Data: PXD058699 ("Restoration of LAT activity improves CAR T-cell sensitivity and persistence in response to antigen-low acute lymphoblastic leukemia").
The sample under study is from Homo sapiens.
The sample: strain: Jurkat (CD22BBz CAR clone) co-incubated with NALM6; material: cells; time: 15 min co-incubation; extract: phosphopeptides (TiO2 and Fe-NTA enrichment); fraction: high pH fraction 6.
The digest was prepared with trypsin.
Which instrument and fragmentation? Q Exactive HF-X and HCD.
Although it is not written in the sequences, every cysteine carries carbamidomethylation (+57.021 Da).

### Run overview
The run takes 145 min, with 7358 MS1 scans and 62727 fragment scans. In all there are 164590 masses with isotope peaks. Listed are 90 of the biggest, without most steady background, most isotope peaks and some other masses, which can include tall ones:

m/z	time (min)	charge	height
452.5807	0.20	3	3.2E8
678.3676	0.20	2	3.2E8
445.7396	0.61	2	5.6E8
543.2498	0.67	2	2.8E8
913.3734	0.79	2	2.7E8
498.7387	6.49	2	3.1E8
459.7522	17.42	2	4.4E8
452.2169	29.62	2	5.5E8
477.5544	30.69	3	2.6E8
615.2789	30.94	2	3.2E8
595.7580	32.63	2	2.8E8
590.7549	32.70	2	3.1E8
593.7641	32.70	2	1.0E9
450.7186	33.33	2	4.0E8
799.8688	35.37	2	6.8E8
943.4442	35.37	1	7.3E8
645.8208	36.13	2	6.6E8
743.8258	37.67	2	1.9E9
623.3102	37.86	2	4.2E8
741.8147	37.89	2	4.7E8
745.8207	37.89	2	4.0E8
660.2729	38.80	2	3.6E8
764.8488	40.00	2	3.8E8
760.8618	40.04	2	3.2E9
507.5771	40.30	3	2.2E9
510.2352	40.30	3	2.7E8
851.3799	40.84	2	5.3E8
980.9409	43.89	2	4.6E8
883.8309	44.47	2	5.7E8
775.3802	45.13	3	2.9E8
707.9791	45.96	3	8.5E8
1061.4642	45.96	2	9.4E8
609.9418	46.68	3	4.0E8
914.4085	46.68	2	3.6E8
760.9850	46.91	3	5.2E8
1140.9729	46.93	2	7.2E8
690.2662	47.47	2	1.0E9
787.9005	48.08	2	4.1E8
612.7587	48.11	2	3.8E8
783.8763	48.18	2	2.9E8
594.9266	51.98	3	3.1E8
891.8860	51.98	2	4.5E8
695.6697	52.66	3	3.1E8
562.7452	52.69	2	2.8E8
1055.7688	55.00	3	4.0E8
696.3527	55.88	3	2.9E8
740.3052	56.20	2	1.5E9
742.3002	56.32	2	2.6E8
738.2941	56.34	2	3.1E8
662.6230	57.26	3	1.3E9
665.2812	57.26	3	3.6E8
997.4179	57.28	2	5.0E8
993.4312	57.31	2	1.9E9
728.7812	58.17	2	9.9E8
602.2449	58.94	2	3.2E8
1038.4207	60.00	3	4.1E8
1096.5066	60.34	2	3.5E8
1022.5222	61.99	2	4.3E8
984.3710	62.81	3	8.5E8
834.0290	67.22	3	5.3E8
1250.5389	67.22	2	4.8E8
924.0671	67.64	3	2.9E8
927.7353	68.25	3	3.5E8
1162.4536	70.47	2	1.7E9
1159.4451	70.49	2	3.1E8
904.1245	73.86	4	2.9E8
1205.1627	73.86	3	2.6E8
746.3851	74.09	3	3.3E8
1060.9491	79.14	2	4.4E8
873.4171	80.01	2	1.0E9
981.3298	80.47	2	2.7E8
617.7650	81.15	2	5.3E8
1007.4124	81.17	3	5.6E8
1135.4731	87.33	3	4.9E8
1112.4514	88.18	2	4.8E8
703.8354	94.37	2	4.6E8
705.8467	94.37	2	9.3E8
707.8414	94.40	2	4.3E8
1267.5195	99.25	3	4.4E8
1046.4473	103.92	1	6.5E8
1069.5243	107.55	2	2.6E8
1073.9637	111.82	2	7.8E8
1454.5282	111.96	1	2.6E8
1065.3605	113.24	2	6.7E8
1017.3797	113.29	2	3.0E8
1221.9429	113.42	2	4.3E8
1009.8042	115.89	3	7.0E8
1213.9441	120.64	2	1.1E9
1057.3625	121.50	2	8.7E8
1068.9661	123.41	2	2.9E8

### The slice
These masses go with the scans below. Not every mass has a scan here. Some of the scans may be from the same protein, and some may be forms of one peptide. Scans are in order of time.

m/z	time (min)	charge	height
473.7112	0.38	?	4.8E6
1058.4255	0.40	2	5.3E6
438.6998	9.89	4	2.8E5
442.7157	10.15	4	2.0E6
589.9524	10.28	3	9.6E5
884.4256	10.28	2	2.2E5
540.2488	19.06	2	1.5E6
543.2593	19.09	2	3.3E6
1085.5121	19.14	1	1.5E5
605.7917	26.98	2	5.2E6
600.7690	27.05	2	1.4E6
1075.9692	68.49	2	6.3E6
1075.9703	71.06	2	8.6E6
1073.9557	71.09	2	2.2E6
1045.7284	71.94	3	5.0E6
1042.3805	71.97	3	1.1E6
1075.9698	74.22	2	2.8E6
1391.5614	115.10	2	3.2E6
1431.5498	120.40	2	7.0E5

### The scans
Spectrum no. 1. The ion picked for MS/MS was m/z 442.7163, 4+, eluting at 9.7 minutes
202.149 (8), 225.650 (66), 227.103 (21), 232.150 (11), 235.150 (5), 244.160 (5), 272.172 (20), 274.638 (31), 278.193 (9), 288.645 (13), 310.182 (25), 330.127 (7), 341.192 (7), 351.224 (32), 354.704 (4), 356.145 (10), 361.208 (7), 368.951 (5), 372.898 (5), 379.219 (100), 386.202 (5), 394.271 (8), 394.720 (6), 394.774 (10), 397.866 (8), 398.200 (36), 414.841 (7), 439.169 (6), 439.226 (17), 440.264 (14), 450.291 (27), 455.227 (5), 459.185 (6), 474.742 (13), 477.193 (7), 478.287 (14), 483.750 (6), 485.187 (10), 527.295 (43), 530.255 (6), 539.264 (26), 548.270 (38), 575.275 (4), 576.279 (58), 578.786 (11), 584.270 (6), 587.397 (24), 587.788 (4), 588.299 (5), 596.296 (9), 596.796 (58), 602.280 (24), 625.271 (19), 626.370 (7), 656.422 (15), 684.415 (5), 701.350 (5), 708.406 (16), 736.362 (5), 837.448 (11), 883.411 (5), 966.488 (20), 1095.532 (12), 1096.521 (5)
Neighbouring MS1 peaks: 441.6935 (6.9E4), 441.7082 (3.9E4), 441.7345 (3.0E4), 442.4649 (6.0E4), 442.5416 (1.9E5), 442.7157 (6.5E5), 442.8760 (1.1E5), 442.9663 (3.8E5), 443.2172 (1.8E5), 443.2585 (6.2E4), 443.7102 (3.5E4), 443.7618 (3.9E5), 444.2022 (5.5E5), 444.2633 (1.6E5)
Matched peaks: y2 310.18, y3 439.23, y4 576.28, y4++ 288.65, y5 708.41, y5++ 354.70, y6 837.45, y7 966.49, y7++ 483.75, y8 1095.53, y8++ 548.27, b2 330.13, b3 477.19, b9++ 596.80, b9+++ 398.20, y7-H2O++ 474.74, y8-H2O++ 539.26, b2-H3PO4 232.15, b3-H3PO4 379.22, b3-H2O 459.19, b4-H3PO4 478.29, b9-H2O++ 587.79, int. PE 227.10, int. PEE 356.15, int. PEEE 485.19
Best hit: R[Label:13C(6)]S[Phospho]FVPEEEK[Label:2H(4)]HEER[Label:13C(6)]
Match confidence: 0.99
Runners-up: none close

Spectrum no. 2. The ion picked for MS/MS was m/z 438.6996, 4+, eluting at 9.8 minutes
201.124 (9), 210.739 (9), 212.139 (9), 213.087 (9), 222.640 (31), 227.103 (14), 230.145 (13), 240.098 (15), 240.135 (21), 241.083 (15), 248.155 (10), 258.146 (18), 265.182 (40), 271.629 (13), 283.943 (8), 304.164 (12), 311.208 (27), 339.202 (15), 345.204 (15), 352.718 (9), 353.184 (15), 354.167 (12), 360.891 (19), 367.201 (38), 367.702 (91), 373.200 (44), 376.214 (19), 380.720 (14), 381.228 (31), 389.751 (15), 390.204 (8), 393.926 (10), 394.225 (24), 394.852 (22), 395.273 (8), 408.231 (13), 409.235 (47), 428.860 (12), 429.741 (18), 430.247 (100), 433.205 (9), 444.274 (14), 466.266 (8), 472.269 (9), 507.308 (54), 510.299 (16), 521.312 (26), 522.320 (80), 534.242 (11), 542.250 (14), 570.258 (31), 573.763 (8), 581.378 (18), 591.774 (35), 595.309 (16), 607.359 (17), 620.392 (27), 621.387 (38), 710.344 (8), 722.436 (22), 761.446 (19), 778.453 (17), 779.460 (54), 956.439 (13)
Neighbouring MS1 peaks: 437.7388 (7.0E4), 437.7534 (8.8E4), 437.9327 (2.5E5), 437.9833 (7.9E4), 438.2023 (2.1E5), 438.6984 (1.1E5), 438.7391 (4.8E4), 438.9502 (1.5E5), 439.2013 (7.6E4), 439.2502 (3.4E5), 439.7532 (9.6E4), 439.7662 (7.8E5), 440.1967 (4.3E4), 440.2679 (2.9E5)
Matched peaks: y2 304.16, y3 433.21, y4 570.26, y7 956.44, b9++ 591.77, b9+++ 394.85, y8-H2O++ 534.24, b3-H3PO4 373.20, b4-H3PO4 472.27
Best hit: RS[Phospho]FVPEEEKHEER
Match confidence: 0.90
Runners-up: none close

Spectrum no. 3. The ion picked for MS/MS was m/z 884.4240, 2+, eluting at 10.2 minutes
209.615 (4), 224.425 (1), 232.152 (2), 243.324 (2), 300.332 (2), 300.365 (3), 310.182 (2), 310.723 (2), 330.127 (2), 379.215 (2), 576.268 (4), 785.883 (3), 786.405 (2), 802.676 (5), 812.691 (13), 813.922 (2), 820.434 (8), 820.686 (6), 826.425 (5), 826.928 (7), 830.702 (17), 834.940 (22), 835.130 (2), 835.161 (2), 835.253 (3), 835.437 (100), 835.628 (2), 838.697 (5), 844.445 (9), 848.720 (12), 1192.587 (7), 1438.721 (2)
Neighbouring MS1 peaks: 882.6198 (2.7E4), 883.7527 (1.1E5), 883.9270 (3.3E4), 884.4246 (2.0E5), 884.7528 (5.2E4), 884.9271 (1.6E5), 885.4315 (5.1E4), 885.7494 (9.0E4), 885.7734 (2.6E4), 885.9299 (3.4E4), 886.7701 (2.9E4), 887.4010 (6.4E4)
Matched peaks: y2 310.18, y11 1438.72, b2 330.13, b4 576.27, b9 1192.59, y6-NH3 820.43, b2-H3PO4 232.15, b3-H3PO4 379.22, precursor-H3PO4++ 835.44
Best hit: R[Label:13C(6)]S[Phospho]FVPEEEK[Label:2H(4)]HEER[Label:13C(6)]
Match confidence: 0.60
Runners-up: anything else, 0.40

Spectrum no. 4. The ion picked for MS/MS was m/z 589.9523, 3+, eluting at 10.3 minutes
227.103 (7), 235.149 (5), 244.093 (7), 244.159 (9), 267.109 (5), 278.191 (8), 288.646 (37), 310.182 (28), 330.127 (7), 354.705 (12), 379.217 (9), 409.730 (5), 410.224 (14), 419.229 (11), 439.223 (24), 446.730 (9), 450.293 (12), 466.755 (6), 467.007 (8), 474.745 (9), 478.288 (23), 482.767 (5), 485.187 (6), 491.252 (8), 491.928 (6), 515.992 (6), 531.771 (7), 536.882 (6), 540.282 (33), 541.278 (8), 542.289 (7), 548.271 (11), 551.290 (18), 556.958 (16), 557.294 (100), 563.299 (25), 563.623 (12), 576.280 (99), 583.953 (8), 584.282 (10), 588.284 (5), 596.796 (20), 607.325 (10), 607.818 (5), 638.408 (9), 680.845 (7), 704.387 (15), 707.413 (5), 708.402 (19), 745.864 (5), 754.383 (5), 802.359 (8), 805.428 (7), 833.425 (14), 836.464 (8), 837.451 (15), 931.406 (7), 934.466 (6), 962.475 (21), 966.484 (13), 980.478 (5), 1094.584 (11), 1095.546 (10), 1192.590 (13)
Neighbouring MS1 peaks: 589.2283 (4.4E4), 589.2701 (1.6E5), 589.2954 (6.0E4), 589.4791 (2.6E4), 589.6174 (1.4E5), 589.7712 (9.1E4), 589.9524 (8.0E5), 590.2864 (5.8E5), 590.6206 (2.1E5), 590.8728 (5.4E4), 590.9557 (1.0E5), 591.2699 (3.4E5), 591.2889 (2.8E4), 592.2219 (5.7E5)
Same neutral mass as scan 1, at another charge. The peaks in common include scan 1's y4, y4++, y5, y5++, y6, y7, y8 and y8++.
Matched peaks: y2 310.18, y3 439.22, y4 576.28, y4++ 288.65, y5 708.40, y5++ 354.71, y6 837.45, y6++ 419.23, y7 966.48, y8 1095.55, y8++ 548.27, y9 1192.59, b2 330.13, b6 802.36, b7 931.41, b9++ 596.80, y6-H2O++ 410.22, y7-H2O++ 474.75, y9-NH3++ 588.28, y12-H3PO4++ 754.38, b3-H3PO4 379.22, b4-H3PO4 478.29, b6-H3PO4 704.39, b7-H3PO4 833.43, b8-H3PO4 962.48, b9-H3PO4 1094.58, b11-H3PO4++ 680.85, precursor-H3PO4+++ 557.29, precursor-H2O+++ 583.95, precursor-NH3+++ 584.28, int. PE 227.10, int. HE 267.11, int. PEEE 485.19
Best hit: R[Label:13C(6)]S[Phospho]FVPEEEK[Label:2H(4)]HEER[Label:13C(6)]
Match confidence: 0.99
Runners-up: none close

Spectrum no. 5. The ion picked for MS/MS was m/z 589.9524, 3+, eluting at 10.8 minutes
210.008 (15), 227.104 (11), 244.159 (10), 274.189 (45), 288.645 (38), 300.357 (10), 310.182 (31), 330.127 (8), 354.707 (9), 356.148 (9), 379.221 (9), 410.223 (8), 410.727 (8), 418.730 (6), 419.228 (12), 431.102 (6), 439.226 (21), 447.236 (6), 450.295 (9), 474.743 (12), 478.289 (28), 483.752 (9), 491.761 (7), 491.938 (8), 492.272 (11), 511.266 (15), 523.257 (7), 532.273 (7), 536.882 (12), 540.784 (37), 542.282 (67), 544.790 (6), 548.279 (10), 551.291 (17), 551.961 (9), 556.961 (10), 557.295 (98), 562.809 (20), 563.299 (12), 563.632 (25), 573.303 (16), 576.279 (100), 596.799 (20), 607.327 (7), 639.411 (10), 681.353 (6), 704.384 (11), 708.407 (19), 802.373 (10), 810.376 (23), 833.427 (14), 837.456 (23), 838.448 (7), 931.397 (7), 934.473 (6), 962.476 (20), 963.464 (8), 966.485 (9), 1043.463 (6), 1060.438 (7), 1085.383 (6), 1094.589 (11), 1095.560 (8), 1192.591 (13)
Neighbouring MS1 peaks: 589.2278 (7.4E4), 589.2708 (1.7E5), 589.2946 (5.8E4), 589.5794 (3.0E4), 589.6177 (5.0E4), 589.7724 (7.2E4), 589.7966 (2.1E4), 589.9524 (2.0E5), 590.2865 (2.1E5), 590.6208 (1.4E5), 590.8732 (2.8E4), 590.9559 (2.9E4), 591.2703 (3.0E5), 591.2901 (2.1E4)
The same precursor as scan 4 and at about the same time. The peaks in common include scan 4's y4++, y5, y5++, y6, y6++, y7, y8++ and y9.
Matched peaks: y2 310.18, y3 439.23, y4 576.28, y4++ 288.65, y5 708.41, y5++ 354.71, y6 837.46, y6++ 419.23, y7 966.49, y7++ 483.75, y8++ 548.28, y9 1192.59, y9++ 596.80, b2 330.13, b6 802.37, b7 931.40, b8 1060.44, y6-H2O++ 410.22, y7-H2O++ 474.74, b3-H3PO4 379.22, b4-H3PO4 478.29, b6-H3PO4 704.38, b7-H3PO4 833.43, b8-H3PO4 962.48, b9-H3PO4 1094.59, precursor-H3PO4+++ 557.30, int. PE 227.10, int. PEE 356.15, y6-H2O++ isotope 410.73
Best hit: R[Label:13C(6)]S[Phospho]FVPEEEK[Label:2H(4)]HEER[Label:13C(6)]
Match confidence: 0.99
Runners-up: none close

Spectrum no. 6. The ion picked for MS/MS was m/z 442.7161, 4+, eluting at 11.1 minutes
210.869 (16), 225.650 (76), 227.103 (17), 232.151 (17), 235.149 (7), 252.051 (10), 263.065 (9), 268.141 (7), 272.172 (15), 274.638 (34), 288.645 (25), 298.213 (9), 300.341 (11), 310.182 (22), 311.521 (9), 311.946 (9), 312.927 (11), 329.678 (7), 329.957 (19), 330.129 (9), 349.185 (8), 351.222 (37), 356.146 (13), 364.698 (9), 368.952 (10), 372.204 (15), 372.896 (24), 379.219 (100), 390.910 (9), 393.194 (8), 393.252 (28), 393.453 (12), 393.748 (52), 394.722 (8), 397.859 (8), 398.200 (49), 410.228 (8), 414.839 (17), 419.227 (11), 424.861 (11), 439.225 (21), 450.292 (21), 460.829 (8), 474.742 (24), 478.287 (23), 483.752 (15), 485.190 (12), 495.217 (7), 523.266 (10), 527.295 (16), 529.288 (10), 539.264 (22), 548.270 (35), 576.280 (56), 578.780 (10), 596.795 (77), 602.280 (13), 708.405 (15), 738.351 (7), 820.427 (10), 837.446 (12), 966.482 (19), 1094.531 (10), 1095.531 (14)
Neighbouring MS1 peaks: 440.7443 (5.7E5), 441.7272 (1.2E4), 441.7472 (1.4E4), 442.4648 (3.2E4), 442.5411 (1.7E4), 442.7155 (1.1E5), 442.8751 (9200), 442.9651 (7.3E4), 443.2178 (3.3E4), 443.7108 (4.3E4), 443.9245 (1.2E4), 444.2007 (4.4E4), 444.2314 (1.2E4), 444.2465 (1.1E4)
The same neutral mass as scan 5, at another charge and at about the same time. The peaks in common include that scan's y4, y4++, y5, y6, y6++, y7, y7++ and y8++.
Matched peaks: y2 310.18, y3 439.23, y4 576.28, y4++ 288.65, y5 708.41, y6 837.45, y6++ 419.23, y7 966.48, y7++ 483.75, y8 1095.53, y8++ 548.27, b2 330.13, y6-NH3 820.43, y7-H2O++ 474.74, y8-H2O++ 539.26, b2-H3PO4 232.15, b3-H3PO4 379.22, b4-H3PO4 478.29, int. PE 227.10, int. PEE 356.15, int. PEEE 485.19
Best hit: R[Label:13C(6)]S[Phospho]FVPEEEK[Label:2H(4)]HEER[Label:13C(6)]
Match confidence: 0.99
Runners-up: none close

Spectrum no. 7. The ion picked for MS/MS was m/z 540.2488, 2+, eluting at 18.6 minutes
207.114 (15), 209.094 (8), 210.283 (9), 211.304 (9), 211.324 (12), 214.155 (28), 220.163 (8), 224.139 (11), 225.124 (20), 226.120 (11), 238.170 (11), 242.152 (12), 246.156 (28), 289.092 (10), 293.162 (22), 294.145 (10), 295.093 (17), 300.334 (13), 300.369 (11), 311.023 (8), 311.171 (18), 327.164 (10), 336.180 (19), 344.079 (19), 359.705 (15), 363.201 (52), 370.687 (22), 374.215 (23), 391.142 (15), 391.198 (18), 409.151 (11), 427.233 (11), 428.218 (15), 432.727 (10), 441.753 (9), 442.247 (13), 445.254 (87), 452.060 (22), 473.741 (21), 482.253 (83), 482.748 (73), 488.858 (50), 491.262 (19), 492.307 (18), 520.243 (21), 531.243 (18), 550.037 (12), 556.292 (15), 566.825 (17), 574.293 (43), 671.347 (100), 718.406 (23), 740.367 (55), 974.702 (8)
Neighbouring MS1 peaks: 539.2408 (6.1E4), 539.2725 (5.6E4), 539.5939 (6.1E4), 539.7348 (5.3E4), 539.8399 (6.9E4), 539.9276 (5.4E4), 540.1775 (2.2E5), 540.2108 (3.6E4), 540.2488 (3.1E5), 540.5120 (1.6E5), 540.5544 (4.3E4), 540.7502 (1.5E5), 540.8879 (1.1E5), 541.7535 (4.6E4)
Matched peaks: y2 246.16, y3 374.22, y4 445.25, y5 574.29, y6 671.35, y6++ 336.18, b2 242.15, b3 409.15, y4-NH3 428.22, y5-H2O 556.29, y7-H3PO4 740.37, y7-H3PO4++ 370.69, y8-H3PO4++ 427.23, b2-H2O 224.14, b2-NH3 225.12, b3-H3PO4 311.17, b3-H2O 391.14, a2 214.16, precursor-H3PO4++ 491.26, precursor-H2O++ 531.24
Best hit: QLS[Phospho]PEAQAR
Match confidence: 0.99
Runners-up: none close

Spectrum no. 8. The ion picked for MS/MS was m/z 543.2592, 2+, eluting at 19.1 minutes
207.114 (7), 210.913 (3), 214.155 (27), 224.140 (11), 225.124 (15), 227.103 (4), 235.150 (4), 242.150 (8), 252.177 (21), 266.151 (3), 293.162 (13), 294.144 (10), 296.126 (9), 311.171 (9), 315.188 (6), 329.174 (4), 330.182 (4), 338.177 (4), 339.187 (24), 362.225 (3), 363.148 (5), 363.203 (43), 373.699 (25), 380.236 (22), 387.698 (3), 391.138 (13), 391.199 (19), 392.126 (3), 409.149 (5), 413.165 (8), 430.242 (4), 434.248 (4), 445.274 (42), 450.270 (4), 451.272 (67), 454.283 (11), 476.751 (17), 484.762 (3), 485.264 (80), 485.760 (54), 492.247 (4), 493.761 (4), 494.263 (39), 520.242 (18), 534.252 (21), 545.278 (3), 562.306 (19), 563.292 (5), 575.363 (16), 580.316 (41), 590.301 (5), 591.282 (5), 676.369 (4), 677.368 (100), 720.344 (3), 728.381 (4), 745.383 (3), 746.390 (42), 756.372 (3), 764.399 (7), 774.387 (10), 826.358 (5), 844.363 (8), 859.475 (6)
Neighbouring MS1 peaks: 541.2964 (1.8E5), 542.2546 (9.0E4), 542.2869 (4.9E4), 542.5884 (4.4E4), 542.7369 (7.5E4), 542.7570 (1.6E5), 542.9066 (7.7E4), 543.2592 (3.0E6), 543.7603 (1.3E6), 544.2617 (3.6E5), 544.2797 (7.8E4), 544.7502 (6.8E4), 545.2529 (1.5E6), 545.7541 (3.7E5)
Against scan 7, the neutral mass is about 6.02 Da heavier. The peaks in common include scan 7's b2 and b3. Moved by the same mass: scan 7's y2 to 252.18, y3 to 380.24, y4 to 451.27, y5 to 580.32, y6 to 677.37.
Matched peaks: y2 252.18, y3 380.24, y4 451.27, y5 580.32, y6 677.37, y6++ 339.19, y7 844.36, b2 242.15, b3 409.15, y2-NH3 235.15, y3-H2O 362.23, y4-NH3 434.25, y5-H2O 562.31, y5-NH3 563.29, y6-H2O++ 330.18, y7-H3PO4 746.39, y7-H2O 826.36, y7-H3PO4++ 373.70, y8-H3PO4 859.48, y8-H3PO4++ 430.24, b2-H2O 224.14, b2-NH3 225.12, b3-H3PO4 311.17, b3-H2O 391.14, b3-NH3 392.13, a2 214.16, precursor-H2O++ 534.25, int. PE 227.10
Best hit: QLS[Phospho]PEAQAR[Label:13C(6)]
Match confidence: 0.99
Runners-up: none close

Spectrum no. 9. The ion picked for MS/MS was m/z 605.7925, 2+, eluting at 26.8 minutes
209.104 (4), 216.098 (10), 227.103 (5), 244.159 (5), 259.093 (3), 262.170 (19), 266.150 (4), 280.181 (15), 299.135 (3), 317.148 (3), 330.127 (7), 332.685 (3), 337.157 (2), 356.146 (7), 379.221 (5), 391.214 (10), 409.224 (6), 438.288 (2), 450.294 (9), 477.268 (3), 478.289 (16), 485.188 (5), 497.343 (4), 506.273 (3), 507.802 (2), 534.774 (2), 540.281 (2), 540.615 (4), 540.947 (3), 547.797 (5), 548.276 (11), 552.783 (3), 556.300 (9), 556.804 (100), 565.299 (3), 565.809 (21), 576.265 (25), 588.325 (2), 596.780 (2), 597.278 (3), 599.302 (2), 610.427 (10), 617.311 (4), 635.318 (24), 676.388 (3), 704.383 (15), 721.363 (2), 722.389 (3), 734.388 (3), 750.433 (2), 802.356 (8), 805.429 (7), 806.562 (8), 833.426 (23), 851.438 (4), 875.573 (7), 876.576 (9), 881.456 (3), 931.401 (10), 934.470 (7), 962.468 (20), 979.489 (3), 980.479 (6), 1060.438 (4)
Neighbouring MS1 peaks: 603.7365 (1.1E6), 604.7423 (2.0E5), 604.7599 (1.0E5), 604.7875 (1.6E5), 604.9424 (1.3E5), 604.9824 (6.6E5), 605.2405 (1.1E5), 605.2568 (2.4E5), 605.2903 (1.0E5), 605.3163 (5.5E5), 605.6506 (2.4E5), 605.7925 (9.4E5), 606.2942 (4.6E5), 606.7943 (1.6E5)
Relative to scan 4, this peptide measures about 557.26 Da lighter. Recurring here: scan 4's b2, b6 and b7. Moved by the same mass: that scan's y6 to 280.18 (y2 here), y7 to 409.22 (y3 here), y9 to 635.32 (y5 here).
Matched peaks: y2 280.18, y3 409.22, y5 635.32, y6 734.39, y7 881.46, b2 330.13, b4 576.27, b5++ 337.16, b6 802.36, b7 931.40, b8 1060.44, y2-H2O 262.17, y3-H2O 391.21, y5-H2O 617.31, b3-H3PO4 379.22, b4-H3PO4 478.29, b6-H3PO4 704.38, b7-H3PO4 833.43, b8-H3PO4 962.47, precursor-H3PO4++ 556.80, precursor-H2O++ 596.78, precursor-NH3++ 597.28, int. PE 227.10, int. EE 259.09, int. PEE 356.15, int. PEEE 485.19
Best hit: R[Label:13C(6)]S[Phospho]FVPEEEK[Label:2H(4)]
Match confidence: 0.99
Runners-up: none close

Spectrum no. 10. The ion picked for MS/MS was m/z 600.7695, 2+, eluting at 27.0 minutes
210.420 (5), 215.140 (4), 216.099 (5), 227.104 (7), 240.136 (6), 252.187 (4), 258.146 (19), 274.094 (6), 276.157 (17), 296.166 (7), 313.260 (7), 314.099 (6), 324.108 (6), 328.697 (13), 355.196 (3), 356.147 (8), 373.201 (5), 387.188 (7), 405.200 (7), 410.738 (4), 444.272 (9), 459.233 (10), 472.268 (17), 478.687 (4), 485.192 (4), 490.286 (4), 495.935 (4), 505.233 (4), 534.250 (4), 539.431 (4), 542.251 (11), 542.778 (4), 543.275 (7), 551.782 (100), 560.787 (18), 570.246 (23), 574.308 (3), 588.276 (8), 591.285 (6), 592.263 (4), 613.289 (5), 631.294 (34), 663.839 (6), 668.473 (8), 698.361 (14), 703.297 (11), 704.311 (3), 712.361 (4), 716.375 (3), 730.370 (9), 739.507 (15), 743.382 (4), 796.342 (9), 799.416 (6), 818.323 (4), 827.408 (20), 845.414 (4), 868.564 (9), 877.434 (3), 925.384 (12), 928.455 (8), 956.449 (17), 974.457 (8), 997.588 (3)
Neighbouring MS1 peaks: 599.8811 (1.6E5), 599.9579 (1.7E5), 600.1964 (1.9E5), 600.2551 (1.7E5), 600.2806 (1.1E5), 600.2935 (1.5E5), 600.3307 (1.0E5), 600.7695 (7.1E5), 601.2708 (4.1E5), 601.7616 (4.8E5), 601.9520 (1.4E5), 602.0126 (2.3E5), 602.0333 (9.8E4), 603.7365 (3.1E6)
Matched peaks: y2 276.16, y3 405.20, y5 631.29, y6 730.37, y7 877.43, b2 324.11, b4 570.25, b6 796.34, b7 925.38, y2-H2O 258.15, y3-H2O 387.19, y5-H2O 613.29, y6-H2O 712.36, b3-H3PO4 373.20, b4-H3PO4 472.27, b6-H3PO4 698.36, b7-H3PO4 827.41, b8-H3PO4 956.45, a4 542.25, precursor-H3PO4++ 551.78, precursor-NH3++ 592.26, int. PE 227.10, int. PEE 356.15, int. PEEE 485.19
Best hit: RS[Phospho]FVPEEEK
Match confidence: 0.99
Runners-up: none close

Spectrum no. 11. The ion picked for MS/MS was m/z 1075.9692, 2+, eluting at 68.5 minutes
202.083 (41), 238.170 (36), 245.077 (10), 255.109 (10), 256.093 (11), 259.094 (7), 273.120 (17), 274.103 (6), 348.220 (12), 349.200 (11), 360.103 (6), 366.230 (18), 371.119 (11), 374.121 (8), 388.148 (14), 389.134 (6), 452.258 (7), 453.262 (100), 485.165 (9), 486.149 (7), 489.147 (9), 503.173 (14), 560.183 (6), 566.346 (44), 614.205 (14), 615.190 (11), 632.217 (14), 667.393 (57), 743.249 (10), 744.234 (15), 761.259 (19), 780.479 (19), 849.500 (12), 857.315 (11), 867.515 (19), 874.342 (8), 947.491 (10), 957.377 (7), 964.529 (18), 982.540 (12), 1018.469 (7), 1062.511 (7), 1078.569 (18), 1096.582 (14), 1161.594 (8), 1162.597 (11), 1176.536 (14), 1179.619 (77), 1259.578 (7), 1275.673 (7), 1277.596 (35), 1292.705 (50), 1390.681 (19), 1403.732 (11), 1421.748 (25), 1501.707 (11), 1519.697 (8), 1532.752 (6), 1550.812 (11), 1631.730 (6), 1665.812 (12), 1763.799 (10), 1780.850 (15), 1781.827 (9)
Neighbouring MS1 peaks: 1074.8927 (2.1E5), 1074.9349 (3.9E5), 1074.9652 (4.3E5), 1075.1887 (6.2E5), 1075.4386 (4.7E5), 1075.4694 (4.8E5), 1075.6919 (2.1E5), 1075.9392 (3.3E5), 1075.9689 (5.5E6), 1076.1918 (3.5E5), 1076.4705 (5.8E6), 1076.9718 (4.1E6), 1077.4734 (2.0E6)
Matched peaks: y2 238.17, y3 366.23, y4 453.26, y5 566.35, y6 667.39, y7 780.48, y9 1062.51, y10 1176.54, y11 1277.60, y12 1390.68, y15 1763.80, b2 202.08, b3 273.12, b4 388.15, b5 503.17, b6 632.22, b7 761.26, b8 874.34, y3-H2O 348.22, y3-NH3 349.20, y8-H3PO4 849.50, y9-H3PO4 964.53, y10-H3PO4 1078.57, y11-H3PO4 1179.62, y11-H2O 1259.58, y12-H3PO4 1292.71, y13-H3PO4 1421.75, y13-H2O 1501.71, y14-NH3 1631.73, y15-H3PO4 1665.81, y16-H3PO4 1780.85, b3-H2O 255.11, b3-NH3 256.09, b4-NH3 371.12, b5-H2O 485.17, b5-NH3 486.15, b6-H2O 614.21, b6-NH3 615.19, b7-H2O 743.25, b7-NH3 744.23, b8-NH3 857.32, b9-H2O 957.38, int. DE 245.08, int. EE 259.09, int. SAD 274.10, int. DDE 360.10, int. DEE 374.12, int. SADD 389.13, int. DDEE 489.15
Best hit: NSADDEELTNDS[Phospho]LTLSQSK[Label:2H(4)]
Match confidence: 0.85
Runners-up: NSADDEELT[Phospho]NDSLTLSQSK[Label:2H(4)], 0.15
The fragments leave the site open.

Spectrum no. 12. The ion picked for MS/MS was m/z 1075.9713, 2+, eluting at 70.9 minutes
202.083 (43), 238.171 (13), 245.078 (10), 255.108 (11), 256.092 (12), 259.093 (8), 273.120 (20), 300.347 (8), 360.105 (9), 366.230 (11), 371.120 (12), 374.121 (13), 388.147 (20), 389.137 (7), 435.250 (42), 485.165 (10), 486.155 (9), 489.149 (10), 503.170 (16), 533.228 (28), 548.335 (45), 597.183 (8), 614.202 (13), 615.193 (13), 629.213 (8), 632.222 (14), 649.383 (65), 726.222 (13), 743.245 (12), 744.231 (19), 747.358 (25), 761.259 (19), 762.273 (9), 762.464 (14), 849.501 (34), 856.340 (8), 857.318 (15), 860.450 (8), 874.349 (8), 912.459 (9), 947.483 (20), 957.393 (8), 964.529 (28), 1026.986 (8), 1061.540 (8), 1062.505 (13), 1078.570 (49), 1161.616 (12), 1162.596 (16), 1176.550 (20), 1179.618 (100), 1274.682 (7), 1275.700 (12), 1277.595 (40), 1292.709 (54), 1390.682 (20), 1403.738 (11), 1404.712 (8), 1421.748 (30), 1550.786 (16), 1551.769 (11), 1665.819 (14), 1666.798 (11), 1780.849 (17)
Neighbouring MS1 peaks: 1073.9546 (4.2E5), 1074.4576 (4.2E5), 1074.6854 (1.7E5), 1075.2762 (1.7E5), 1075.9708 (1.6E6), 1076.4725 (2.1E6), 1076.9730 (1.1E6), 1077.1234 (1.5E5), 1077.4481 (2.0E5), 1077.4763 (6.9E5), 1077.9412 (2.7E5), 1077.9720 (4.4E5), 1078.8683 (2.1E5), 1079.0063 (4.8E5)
Same precursor as scan 11, but 2 min later. A modification may sit on another residue here, which would move the fragments between the two sites. Recurring here: scan 11's b7, b8, y2, y3, y9, y10, y11 and y12.
Matched peaks: y2 238.17, y3 366.23, y4 533.23, y6 747.36, y7 860.45, y8 947.48, y9 1062.51, y10 1176.55, y11 1277.60, y12 1390.68, b2 202.08, b3 273.12, b4 388.15, b5 503.17, b6 632.22, b7 761.26, b8 874.35, y4-H3PO4 435.25, y5-H3PO4 548.34, y6-H3PO4 649.38, y7-H3PO4 762.46, y8-H3PO4 849.50, y9-H3PO4 964.53, y10-H3PO4 1078.57, y11-H3PO4 1179.62, y12-H3PO4 1292.71, y13-H3PO4 1421.75, y14-H3PO4 1550.79, y15-H3PO4 1665.82, y16-H3PO4 1780.85, b3-H2O 255.11, b3-NH3 256.09, b4-NH3 371.12, b5-H2O 485.17, b5-NH3 486.16, b6-H2O 614.20, b6-NH3 615.19, b7-H2O 743.25, b7-NH3 744.23, b8-H2O 856.34, b8-NH3 857.32, b9-H2O 957.39, precursor-H3PO4++ 1026.99, int. DE 245.08, int. EE 259.09, int. DDE 360.11, int. DEE 374.12, int. DDEE 489.15
Best hit: NSADDEELTNDSLTLS[Phospho]QSK[Label:2H(4)]
Match confidence: 0.95
Runners-up: none close

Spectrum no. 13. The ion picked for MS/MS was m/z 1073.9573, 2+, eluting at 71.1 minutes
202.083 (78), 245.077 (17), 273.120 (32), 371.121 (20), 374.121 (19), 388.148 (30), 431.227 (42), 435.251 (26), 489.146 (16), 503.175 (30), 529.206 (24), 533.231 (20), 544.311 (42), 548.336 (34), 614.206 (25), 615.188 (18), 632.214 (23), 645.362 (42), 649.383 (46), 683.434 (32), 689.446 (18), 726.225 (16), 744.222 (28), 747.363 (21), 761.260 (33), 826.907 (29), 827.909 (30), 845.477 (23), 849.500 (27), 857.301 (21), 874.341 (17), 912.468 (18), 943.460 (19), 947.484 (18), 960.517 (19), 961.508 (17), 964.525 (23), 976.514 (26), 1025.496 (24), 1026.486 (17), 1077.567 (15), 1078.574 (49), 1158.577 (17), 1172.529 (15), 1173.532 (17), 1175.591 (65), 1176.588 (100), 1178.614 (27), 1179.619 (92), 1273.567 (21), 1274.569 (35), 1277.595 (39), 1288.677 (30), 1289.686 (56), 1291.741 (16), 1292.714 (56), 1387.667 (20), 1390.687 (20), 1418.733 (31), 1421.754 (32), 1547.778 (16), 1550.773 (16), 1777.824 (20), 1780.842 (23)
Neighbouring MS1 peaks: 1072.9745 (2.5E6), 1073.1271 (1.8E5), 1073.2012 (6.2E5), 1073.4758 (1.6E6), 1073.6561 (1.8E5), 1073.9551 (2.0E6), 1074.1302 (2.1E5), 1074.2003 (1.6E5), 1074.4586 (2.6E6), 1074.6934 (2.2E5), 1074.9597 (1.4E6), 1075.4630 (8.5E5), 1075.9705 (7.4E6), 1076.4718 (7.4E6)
Compared with scan 11, this peptide measures about 4.02 Da lighter. The peaks in common include scan 11's b2, b3, b4, b5, b6, b7 and b8. Shifted by that mass: that scan's y10 to 1172.53, y11 to 1273.57.
Matched peaks: y4 529.21, y8 943.46, y10 1172.53, y11 1273.57, b2 202.08, b3 273.12, b4 388.15, b5 503.18, b6 632.21, b7 761.26, b8 874.34, y4-H3PO4 431.23, y5-H3PO4 544.31, y6-H3PO4 645.36, y8-H3PO4 845.48, y9-H3PO4 960.52, y11-H3PO4 1175.59, y12-H3PO4 1288.68, b4-NH3 371.12, b6-H2O 614.21, b6-NH3 615.19, b7-NH3 744.22, int. DEE 374.12, int. DDEE 489.15, y10 isotope 1173.53
Best hit: NSADDEELTNDSLTLSQS[Phospho]K
Match confidence: 0.90
Runners-up: NSADDEELTNDSLTLS[Phospho]QSK, 0.10
The fragments leave the site open.

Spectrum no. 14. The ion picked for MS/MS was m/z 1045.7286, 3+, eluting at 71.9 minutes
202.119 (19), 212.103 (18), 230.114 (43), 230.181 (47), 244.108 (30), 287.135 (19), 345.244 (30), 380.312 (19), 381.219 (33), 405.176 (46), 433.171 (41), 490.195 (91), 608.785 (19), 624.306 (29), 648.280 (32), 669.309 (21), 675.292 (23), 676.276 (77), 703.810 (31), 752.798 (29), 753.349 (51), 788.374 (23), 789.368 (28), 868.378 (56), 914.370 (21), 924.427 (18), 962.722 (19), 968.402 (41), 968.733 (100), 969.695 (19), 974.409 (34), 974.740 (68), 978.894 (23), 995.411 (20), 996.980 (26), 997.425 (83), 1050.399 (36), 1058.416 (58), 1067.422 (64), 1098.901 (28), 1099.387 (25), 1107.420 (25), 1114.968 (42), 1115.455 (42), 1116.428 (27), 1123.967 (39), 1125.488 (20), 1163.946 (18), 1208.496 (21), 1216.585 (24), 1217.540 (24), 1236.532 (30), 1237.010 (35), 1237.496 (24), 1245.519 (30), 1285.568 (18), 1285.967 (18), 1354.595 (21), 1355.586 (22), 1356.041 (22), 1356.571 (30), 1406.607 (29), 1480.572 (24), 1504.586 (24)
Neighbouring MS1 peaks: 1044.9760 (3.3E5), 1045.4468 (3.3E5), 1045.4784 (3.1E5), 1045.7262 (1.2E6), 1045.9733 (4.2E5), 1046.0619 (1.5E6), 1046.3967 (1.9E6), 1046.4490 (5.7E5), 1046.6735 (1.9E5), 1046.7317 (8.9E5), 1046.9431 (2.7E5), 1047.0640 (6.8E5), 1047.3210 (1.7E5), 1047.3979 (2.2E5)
Matched peaks: y3 381.22, y5 624.31, y6 753.35, y7 868.38, y8 997.43, y10 1216.59, y10++ 608.79, b2 230.11, b3 287.14, b2-H2O 212.10, b4-NH3 433.17, b5-NH3 490.20, b6-H2O 675.29, b6-NH3 676.28, b7-H2O 788.37, b7-NH3 789.37, b12-H2O 1480.57, a2 202.12
Best hit: QTGYGWICQECDS[Phospho]S[Phospho]SSK[Label:2H(4)]EDENEAER[Label:13C(6)]
Match confidence: 0.30
Runners-up: QTGYGWICQECDSS[Phospho]S[Phospho]SK[Label:2H(4)]EDENEAER[Label:13C(6)], 0.25; QTGYGWICQECDS[Phospho]SS[Phospho]SK[Label:2H(4)]EDENEAER[Label:13C(6)], 0.20; anything else, 0.25
The fragments leave the site open.

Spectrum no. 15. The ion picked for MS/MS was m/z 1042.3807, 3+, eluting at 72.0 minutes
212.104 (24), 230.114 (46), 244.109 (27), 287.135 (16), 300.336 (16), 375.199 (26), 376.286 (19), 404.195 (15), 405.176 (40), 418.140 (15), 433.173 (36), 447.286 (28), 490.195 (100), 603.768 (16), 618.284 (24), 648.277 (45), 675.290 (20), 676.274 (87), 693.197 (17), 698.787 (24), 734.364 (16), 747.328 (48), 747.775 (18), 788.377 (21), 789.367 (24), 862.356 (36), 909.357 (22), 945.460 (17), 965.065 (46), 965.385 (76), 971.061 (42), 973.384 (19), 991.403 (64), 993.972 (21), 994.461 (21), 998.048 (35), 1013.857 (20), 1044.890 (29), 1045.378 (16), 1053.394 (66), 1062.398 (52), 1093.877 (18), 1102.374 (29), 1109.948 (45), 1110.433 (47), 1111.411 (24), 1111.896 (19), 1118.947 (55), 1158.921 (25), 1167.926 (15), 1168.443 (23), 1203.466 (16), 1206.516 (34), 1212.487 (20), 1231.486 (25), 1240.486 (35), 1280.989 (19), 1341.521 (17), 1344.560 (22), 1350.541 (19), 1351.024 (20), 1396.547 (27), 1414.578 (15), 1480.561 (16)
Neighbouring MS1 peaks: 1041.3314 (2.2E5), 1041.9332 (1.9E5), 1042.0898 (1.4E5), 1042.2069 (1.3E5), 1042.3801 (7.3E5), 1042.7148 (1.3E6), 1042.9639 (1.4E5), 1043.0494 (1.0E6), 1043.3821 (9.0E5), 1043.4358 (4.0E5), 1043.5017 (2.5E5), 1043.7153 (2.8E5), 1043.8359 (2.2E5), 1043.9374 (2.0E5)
Matched peaks: y3 375.20, y5 618.28, y6 747.33, y7 862.36, y8 991.40, y10 1206.52, y10++ 603.77, b2 230.11, b3 287.14, y4-NH3++ 244.11, y8-H2O 973.38, y19-H3PO4++ 1167.93, b2-H2O 212.10, b4-NH3 433.17, b5-NH3 490.20, b6-H2O 675.29, b6-NH3 676.27, b7-H2O 788.38, b7-NH3 789.37, b12-H2O 1480.56, int. CQE 418.14
Best hit: QTGYGWICQECDS[Phospho]S[Phospho]SSKEDENEAER
Match confidence: 0.35
Runners-up: QTGYGWICQECDSS[Phospho]S[Phospho]SKEDENEAER, 0.25; QTGYGWICQECDS[Phospho]SS[Phospho]SKEDENEAER, 0.25; anything else, 0.15
The fragments leave the site open.

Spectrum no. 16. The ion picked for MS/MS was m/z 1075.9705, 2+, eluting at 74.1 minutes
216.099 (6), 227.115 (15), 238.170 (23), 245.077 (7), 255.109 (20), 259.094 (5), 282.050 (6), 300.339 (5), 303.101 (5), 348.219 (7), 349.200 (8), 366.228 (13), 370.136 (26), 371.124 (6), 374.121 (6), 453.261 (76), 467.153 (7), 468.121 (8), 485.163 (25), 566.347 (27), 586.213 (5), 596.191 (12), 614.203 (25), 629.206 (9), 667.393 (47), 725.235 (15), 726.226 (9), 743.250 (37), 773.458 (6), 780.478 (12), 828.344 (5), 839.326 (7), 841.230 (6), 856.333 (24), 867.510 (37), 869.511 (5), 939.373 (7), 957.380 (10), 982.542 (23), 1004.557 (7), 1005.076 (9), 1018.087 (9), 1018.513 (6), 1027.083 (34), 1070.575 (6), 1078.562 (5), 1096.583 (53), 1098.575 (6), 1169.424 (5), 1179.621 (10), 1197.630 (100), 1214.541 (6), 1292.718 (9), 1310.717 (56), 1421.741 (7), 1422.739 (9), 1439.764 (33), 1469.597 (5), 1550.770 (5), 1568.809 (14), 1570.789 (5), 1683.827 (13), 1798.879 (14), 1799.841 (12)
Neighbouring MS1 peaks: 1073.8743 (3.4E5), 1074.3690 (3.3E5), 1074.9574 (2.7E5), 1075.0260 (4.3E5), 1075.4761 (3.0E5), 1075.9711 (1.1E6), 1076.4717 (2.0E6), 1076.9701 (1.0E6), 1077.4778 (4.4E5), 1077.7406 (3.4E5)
Same precursor as scan 11, but 6 min later. A modification may sit on another residue here, which would move the fragments between the two sites. Recurring here: scan 11's y2, y3, y4, y5, y6 and y7.
Matched peaks: y2 238.17, y3 366.23, y4 453.26, y5 566.35, y6 667.39, y7 780.48, y8 867.51, y9 982.54, y10 1096.58, y11 1197.63, y12 1310.72, y13 1439.76, y14 1568.81, y15 1683.83, y16 1798.88, b2 282.05, b4 468.12, b7 841.23, y3-H2O 348.22, y3-NH3 349.20, y10-H2O 1078.56, y11-H2O 1179.62, y12-H2O 1292.72, y13-H2O 1421.74, y13-NH3 1422.74, b3-H3PO4 255.11, b4-H3PO4 370.14, b5-H3PO4 485.16, b6-H3PO4 614.20, b7-H3PO4 743.25, b8-H3PO4 856.33, b9-H3PO4 957.38, int. TN 216.10, int. DE 245.08, int. EE 259.09, int. DEE 374.12
Best hit: NS[Phospho]ADDEELTNDSLTLSQSK[Label:2H(4)]
Match confidence: 0.99
Runners-up: none close

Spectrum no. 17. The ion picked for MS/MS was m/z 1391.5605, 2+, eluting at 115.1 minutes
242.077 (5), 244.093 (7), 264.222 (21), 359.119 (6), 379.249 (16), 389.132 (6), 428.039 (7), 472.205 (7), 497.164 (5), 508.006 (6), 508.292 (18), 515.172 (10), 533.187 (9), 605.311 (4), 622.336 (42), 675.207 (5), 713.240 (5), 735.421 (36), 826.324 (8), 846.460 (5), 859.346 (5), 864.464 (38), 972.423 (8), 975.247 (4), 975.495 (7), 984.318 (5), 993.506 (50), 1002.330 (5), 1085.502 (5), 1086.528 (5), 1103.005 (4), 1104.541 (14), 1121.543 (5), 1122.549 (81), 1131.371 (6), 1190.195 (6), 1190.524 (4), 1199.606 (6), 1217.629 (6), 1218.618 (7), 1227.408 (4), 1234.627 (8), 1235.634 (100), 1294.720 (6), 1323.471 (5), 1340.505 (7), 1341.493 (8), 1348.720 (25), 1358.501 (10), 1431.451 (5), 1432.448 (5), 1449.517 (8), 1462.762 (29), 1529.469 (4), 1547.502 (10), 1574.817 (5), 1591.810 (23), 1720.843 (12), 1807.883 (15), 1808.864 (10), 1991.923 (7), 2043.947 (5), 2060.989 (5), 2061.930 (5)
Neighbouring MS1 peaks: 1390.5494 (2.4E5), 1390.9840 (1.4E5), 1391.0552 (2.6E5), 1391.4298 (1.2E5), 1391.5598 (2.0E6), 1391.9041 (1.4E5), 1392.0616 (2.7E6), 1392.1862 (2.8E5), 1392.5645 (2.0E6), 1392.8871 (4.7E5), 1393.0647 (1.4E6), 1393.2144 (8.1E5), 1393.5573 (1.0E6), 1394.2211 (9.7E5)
Matched peaks: y2 264.22, y3 379.25, y4 508.29, y5 622.34, y6 735.42, y7 864.46, y8 993.51, y9 1122.55, y10 1235.63, y11 1348.72, y12 1462.76, y13 1591.81, y14 1720.84, y15 1807.88, b4 389.13, b6 533.19, b9 975.25, b14 1547.50, y5-NH3 605.31, y7-H2O 846.46, y8-H2O 975.50, y9-H2O 1104.54, y10-H2O 1217.63, y10-NH3 1218.62, y17-H3PO4 1991.92, b3-H2O 242.08, b6-H2O 515.17, b7-H2O 675.21, b14-H3PO4 1449.52, b14-H2O 1529.47, int. EN 244.09, int. NED 359.12, int. LNED 472.21
Best hit: DSGEGSCS[Phospho]DSEENILEEELNEDIK[Label:2H(4)]
Match confidence: 0.80
Runners-up: DSGEGS[Phospho]CSDSEENILEEELNEDIK[Label:2H(4)], 0.15
The fragments leave the site open.

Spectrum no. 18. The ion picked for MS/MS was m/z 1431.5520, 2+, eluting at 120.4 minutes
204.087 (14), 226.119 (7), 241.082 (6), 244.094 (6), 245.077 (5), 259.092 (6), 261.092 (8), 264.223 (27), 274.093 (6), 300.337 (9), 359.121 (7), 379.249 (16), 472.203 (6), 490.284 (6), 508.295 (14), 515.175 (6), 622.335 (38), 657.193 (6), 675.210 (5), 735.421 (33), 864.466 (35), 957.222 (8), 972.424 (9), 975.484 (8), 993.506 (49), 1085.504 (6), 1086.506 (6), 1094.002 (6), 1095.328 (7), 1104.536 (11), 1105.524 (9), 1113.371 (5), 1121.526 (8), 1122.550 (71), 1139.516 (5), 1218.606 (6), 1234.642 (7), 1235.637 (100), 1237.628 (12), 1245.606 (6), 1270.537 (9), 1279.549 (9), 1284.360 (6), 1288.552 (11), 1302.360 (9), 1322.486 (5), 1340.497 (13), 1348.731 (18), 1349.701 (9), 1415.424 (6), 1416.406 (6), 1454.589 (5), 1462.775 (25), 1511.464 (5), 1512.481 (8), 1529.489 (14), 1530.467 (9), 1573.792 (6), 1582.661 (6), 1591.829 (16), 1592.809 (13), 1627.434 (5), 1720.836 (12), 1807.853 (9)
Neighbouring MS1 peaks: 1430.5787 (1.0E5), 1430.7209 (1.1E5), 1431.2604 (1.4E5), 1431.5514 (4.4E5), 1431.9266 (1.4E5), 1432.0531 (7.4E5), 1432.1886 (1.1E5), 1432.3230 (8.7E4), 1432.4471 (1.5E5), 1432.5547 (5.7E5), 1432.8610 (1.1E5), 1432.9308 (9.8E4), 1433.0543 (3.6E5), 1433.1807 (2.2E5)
Matched peaks: y2 264.22, y3 379.25, y4 508.30, y5 622.34, y6 735.42, y7 864.47, y8 993.51, y9 1122.55, y10 1235.64, y11 1348.73, y12 1462.78, y13 1591.83, y14 1720.84, y15 1807.85, b14 1627.43, y4-H2O 490.28, y8-H2O 975.48, y9-H2O 1104.54, y9-NH3 1105.52, y10-NH3 1218.61, y13-H2O 1573.79, b6-H3PO4 515.18, b7-H3PO4 675.21, b9-H3PO4 957.22, b12-H3PO4 1302.36, b13-H3PO4 1416.41, b14-H3PO4 1529.49, int. EE-H2O 241.08, int. EN 244.09, int. ED 245.08, int. EE 259.09, int. NED 359.12, int. LNED 472.20
Best hit: DSGEGS[Phospho]CS[Phospho]DSEENILEEELNEDIK[Label:2H(4)]
Match confidence: 0.40
Runners-up: DS[Phospho]GEGSCS[Phospho]DSEENILEEELNEDIK[Label:2H(4)], 0.35; DSGEGS[Phospho]CSDS[Phospho]EENILEEELNEDIK[Label:2H(4)], 0.05; anything else, 0.20
The fragments leave the site open.

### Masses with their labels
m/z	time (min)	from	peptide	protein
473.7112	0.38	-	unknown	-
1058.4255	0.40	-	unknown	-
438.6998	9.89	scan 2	RS[Phospho]FVPEEEKHEER	PHF14
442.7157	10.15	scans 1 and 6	R[Label:13C(6)]S[Phospho]FVPEEEK[Label:2H(4)]HEER[Label:13C(6)]	PHF14
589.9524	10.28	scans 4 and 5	R[Label:13C(6)]S[Phospho]FVPEEEK[Label:2H(4)]HEER[Label:13C(6)]	PHF14
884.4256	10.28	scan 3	R[Label:13C(6)]S[Phospho]FVPEEEK[Label:2H(4)]HEER[Label:13C(6)] (uncertain)	PHF14, if the peptide is right
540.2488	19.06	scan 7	QLS[Phospho]PEAQAR	PHF14
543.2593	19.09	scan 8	QLS[Phospho]PEAQAR[Label:13C(6)]	PHF14
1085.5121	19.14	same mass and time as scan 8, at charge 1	QLS[Phospho]PEAQAR[Label:13C(6)]	PHF14
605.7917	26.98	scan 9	R[Label:13C(6)]S[Phospho]FVPEEEK[Label:2H(4)]	PHF14
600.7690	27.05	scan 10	RS[Phospho]FVPEEEK	PHF14
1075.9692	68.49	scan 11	NSADDEELTNDS[Phospho]LTLSQSK[Label:2H(4)] (site uncertain)	PHF14
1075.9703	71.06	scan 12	NSADDEELTNDSLTLS[Phospho]QSK[Label:2H(4)]	PHF14
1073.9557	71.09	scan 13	NSADDEELTNDSLTLSQS[Phospho]K (site uncertain)	PHF14
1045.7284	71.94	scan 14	QTGYGWICQECDS[Phospho]S[Phospho]SSK[Label:2H(4)]EDENEAER[Label:13C(6)] (only a guess)	PHF14, if the peptide is right
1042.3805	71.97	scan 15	QTGYGWICQECDS[Phospho]S[Phospho]SSKEDENEAER (only a guess)	PHF14, if the peptide is right
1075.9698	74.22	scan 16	NS[Phospho]ADDEELTNDSLTLSQSK[Label:2H(4)]	PHF14
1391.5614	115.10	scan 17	DSGEGSCS[Phospho]DSEENILEEELNEDIK[Label:2H(4)] (site uncertain)	PHF14
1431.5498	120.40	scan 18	DSGEGS[Phospho]CS[Phospho]DSEENILEEELNEDIK[Label:2H(4)] (only a guess)	PHF14, if the peptide is right

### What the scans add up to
- Scans 1, 2, 4, 5, 6, 7, 8, 9, 10, 11, 12, 13, 16 and 17: 5 peptides of PHD finger protein 14 (PHF14, O94880). These scans cover residues 52-75, 279-297, 528-536 and 834-846 of its 948 residues. Scans 3, 14, 15 and 18 may belong here too.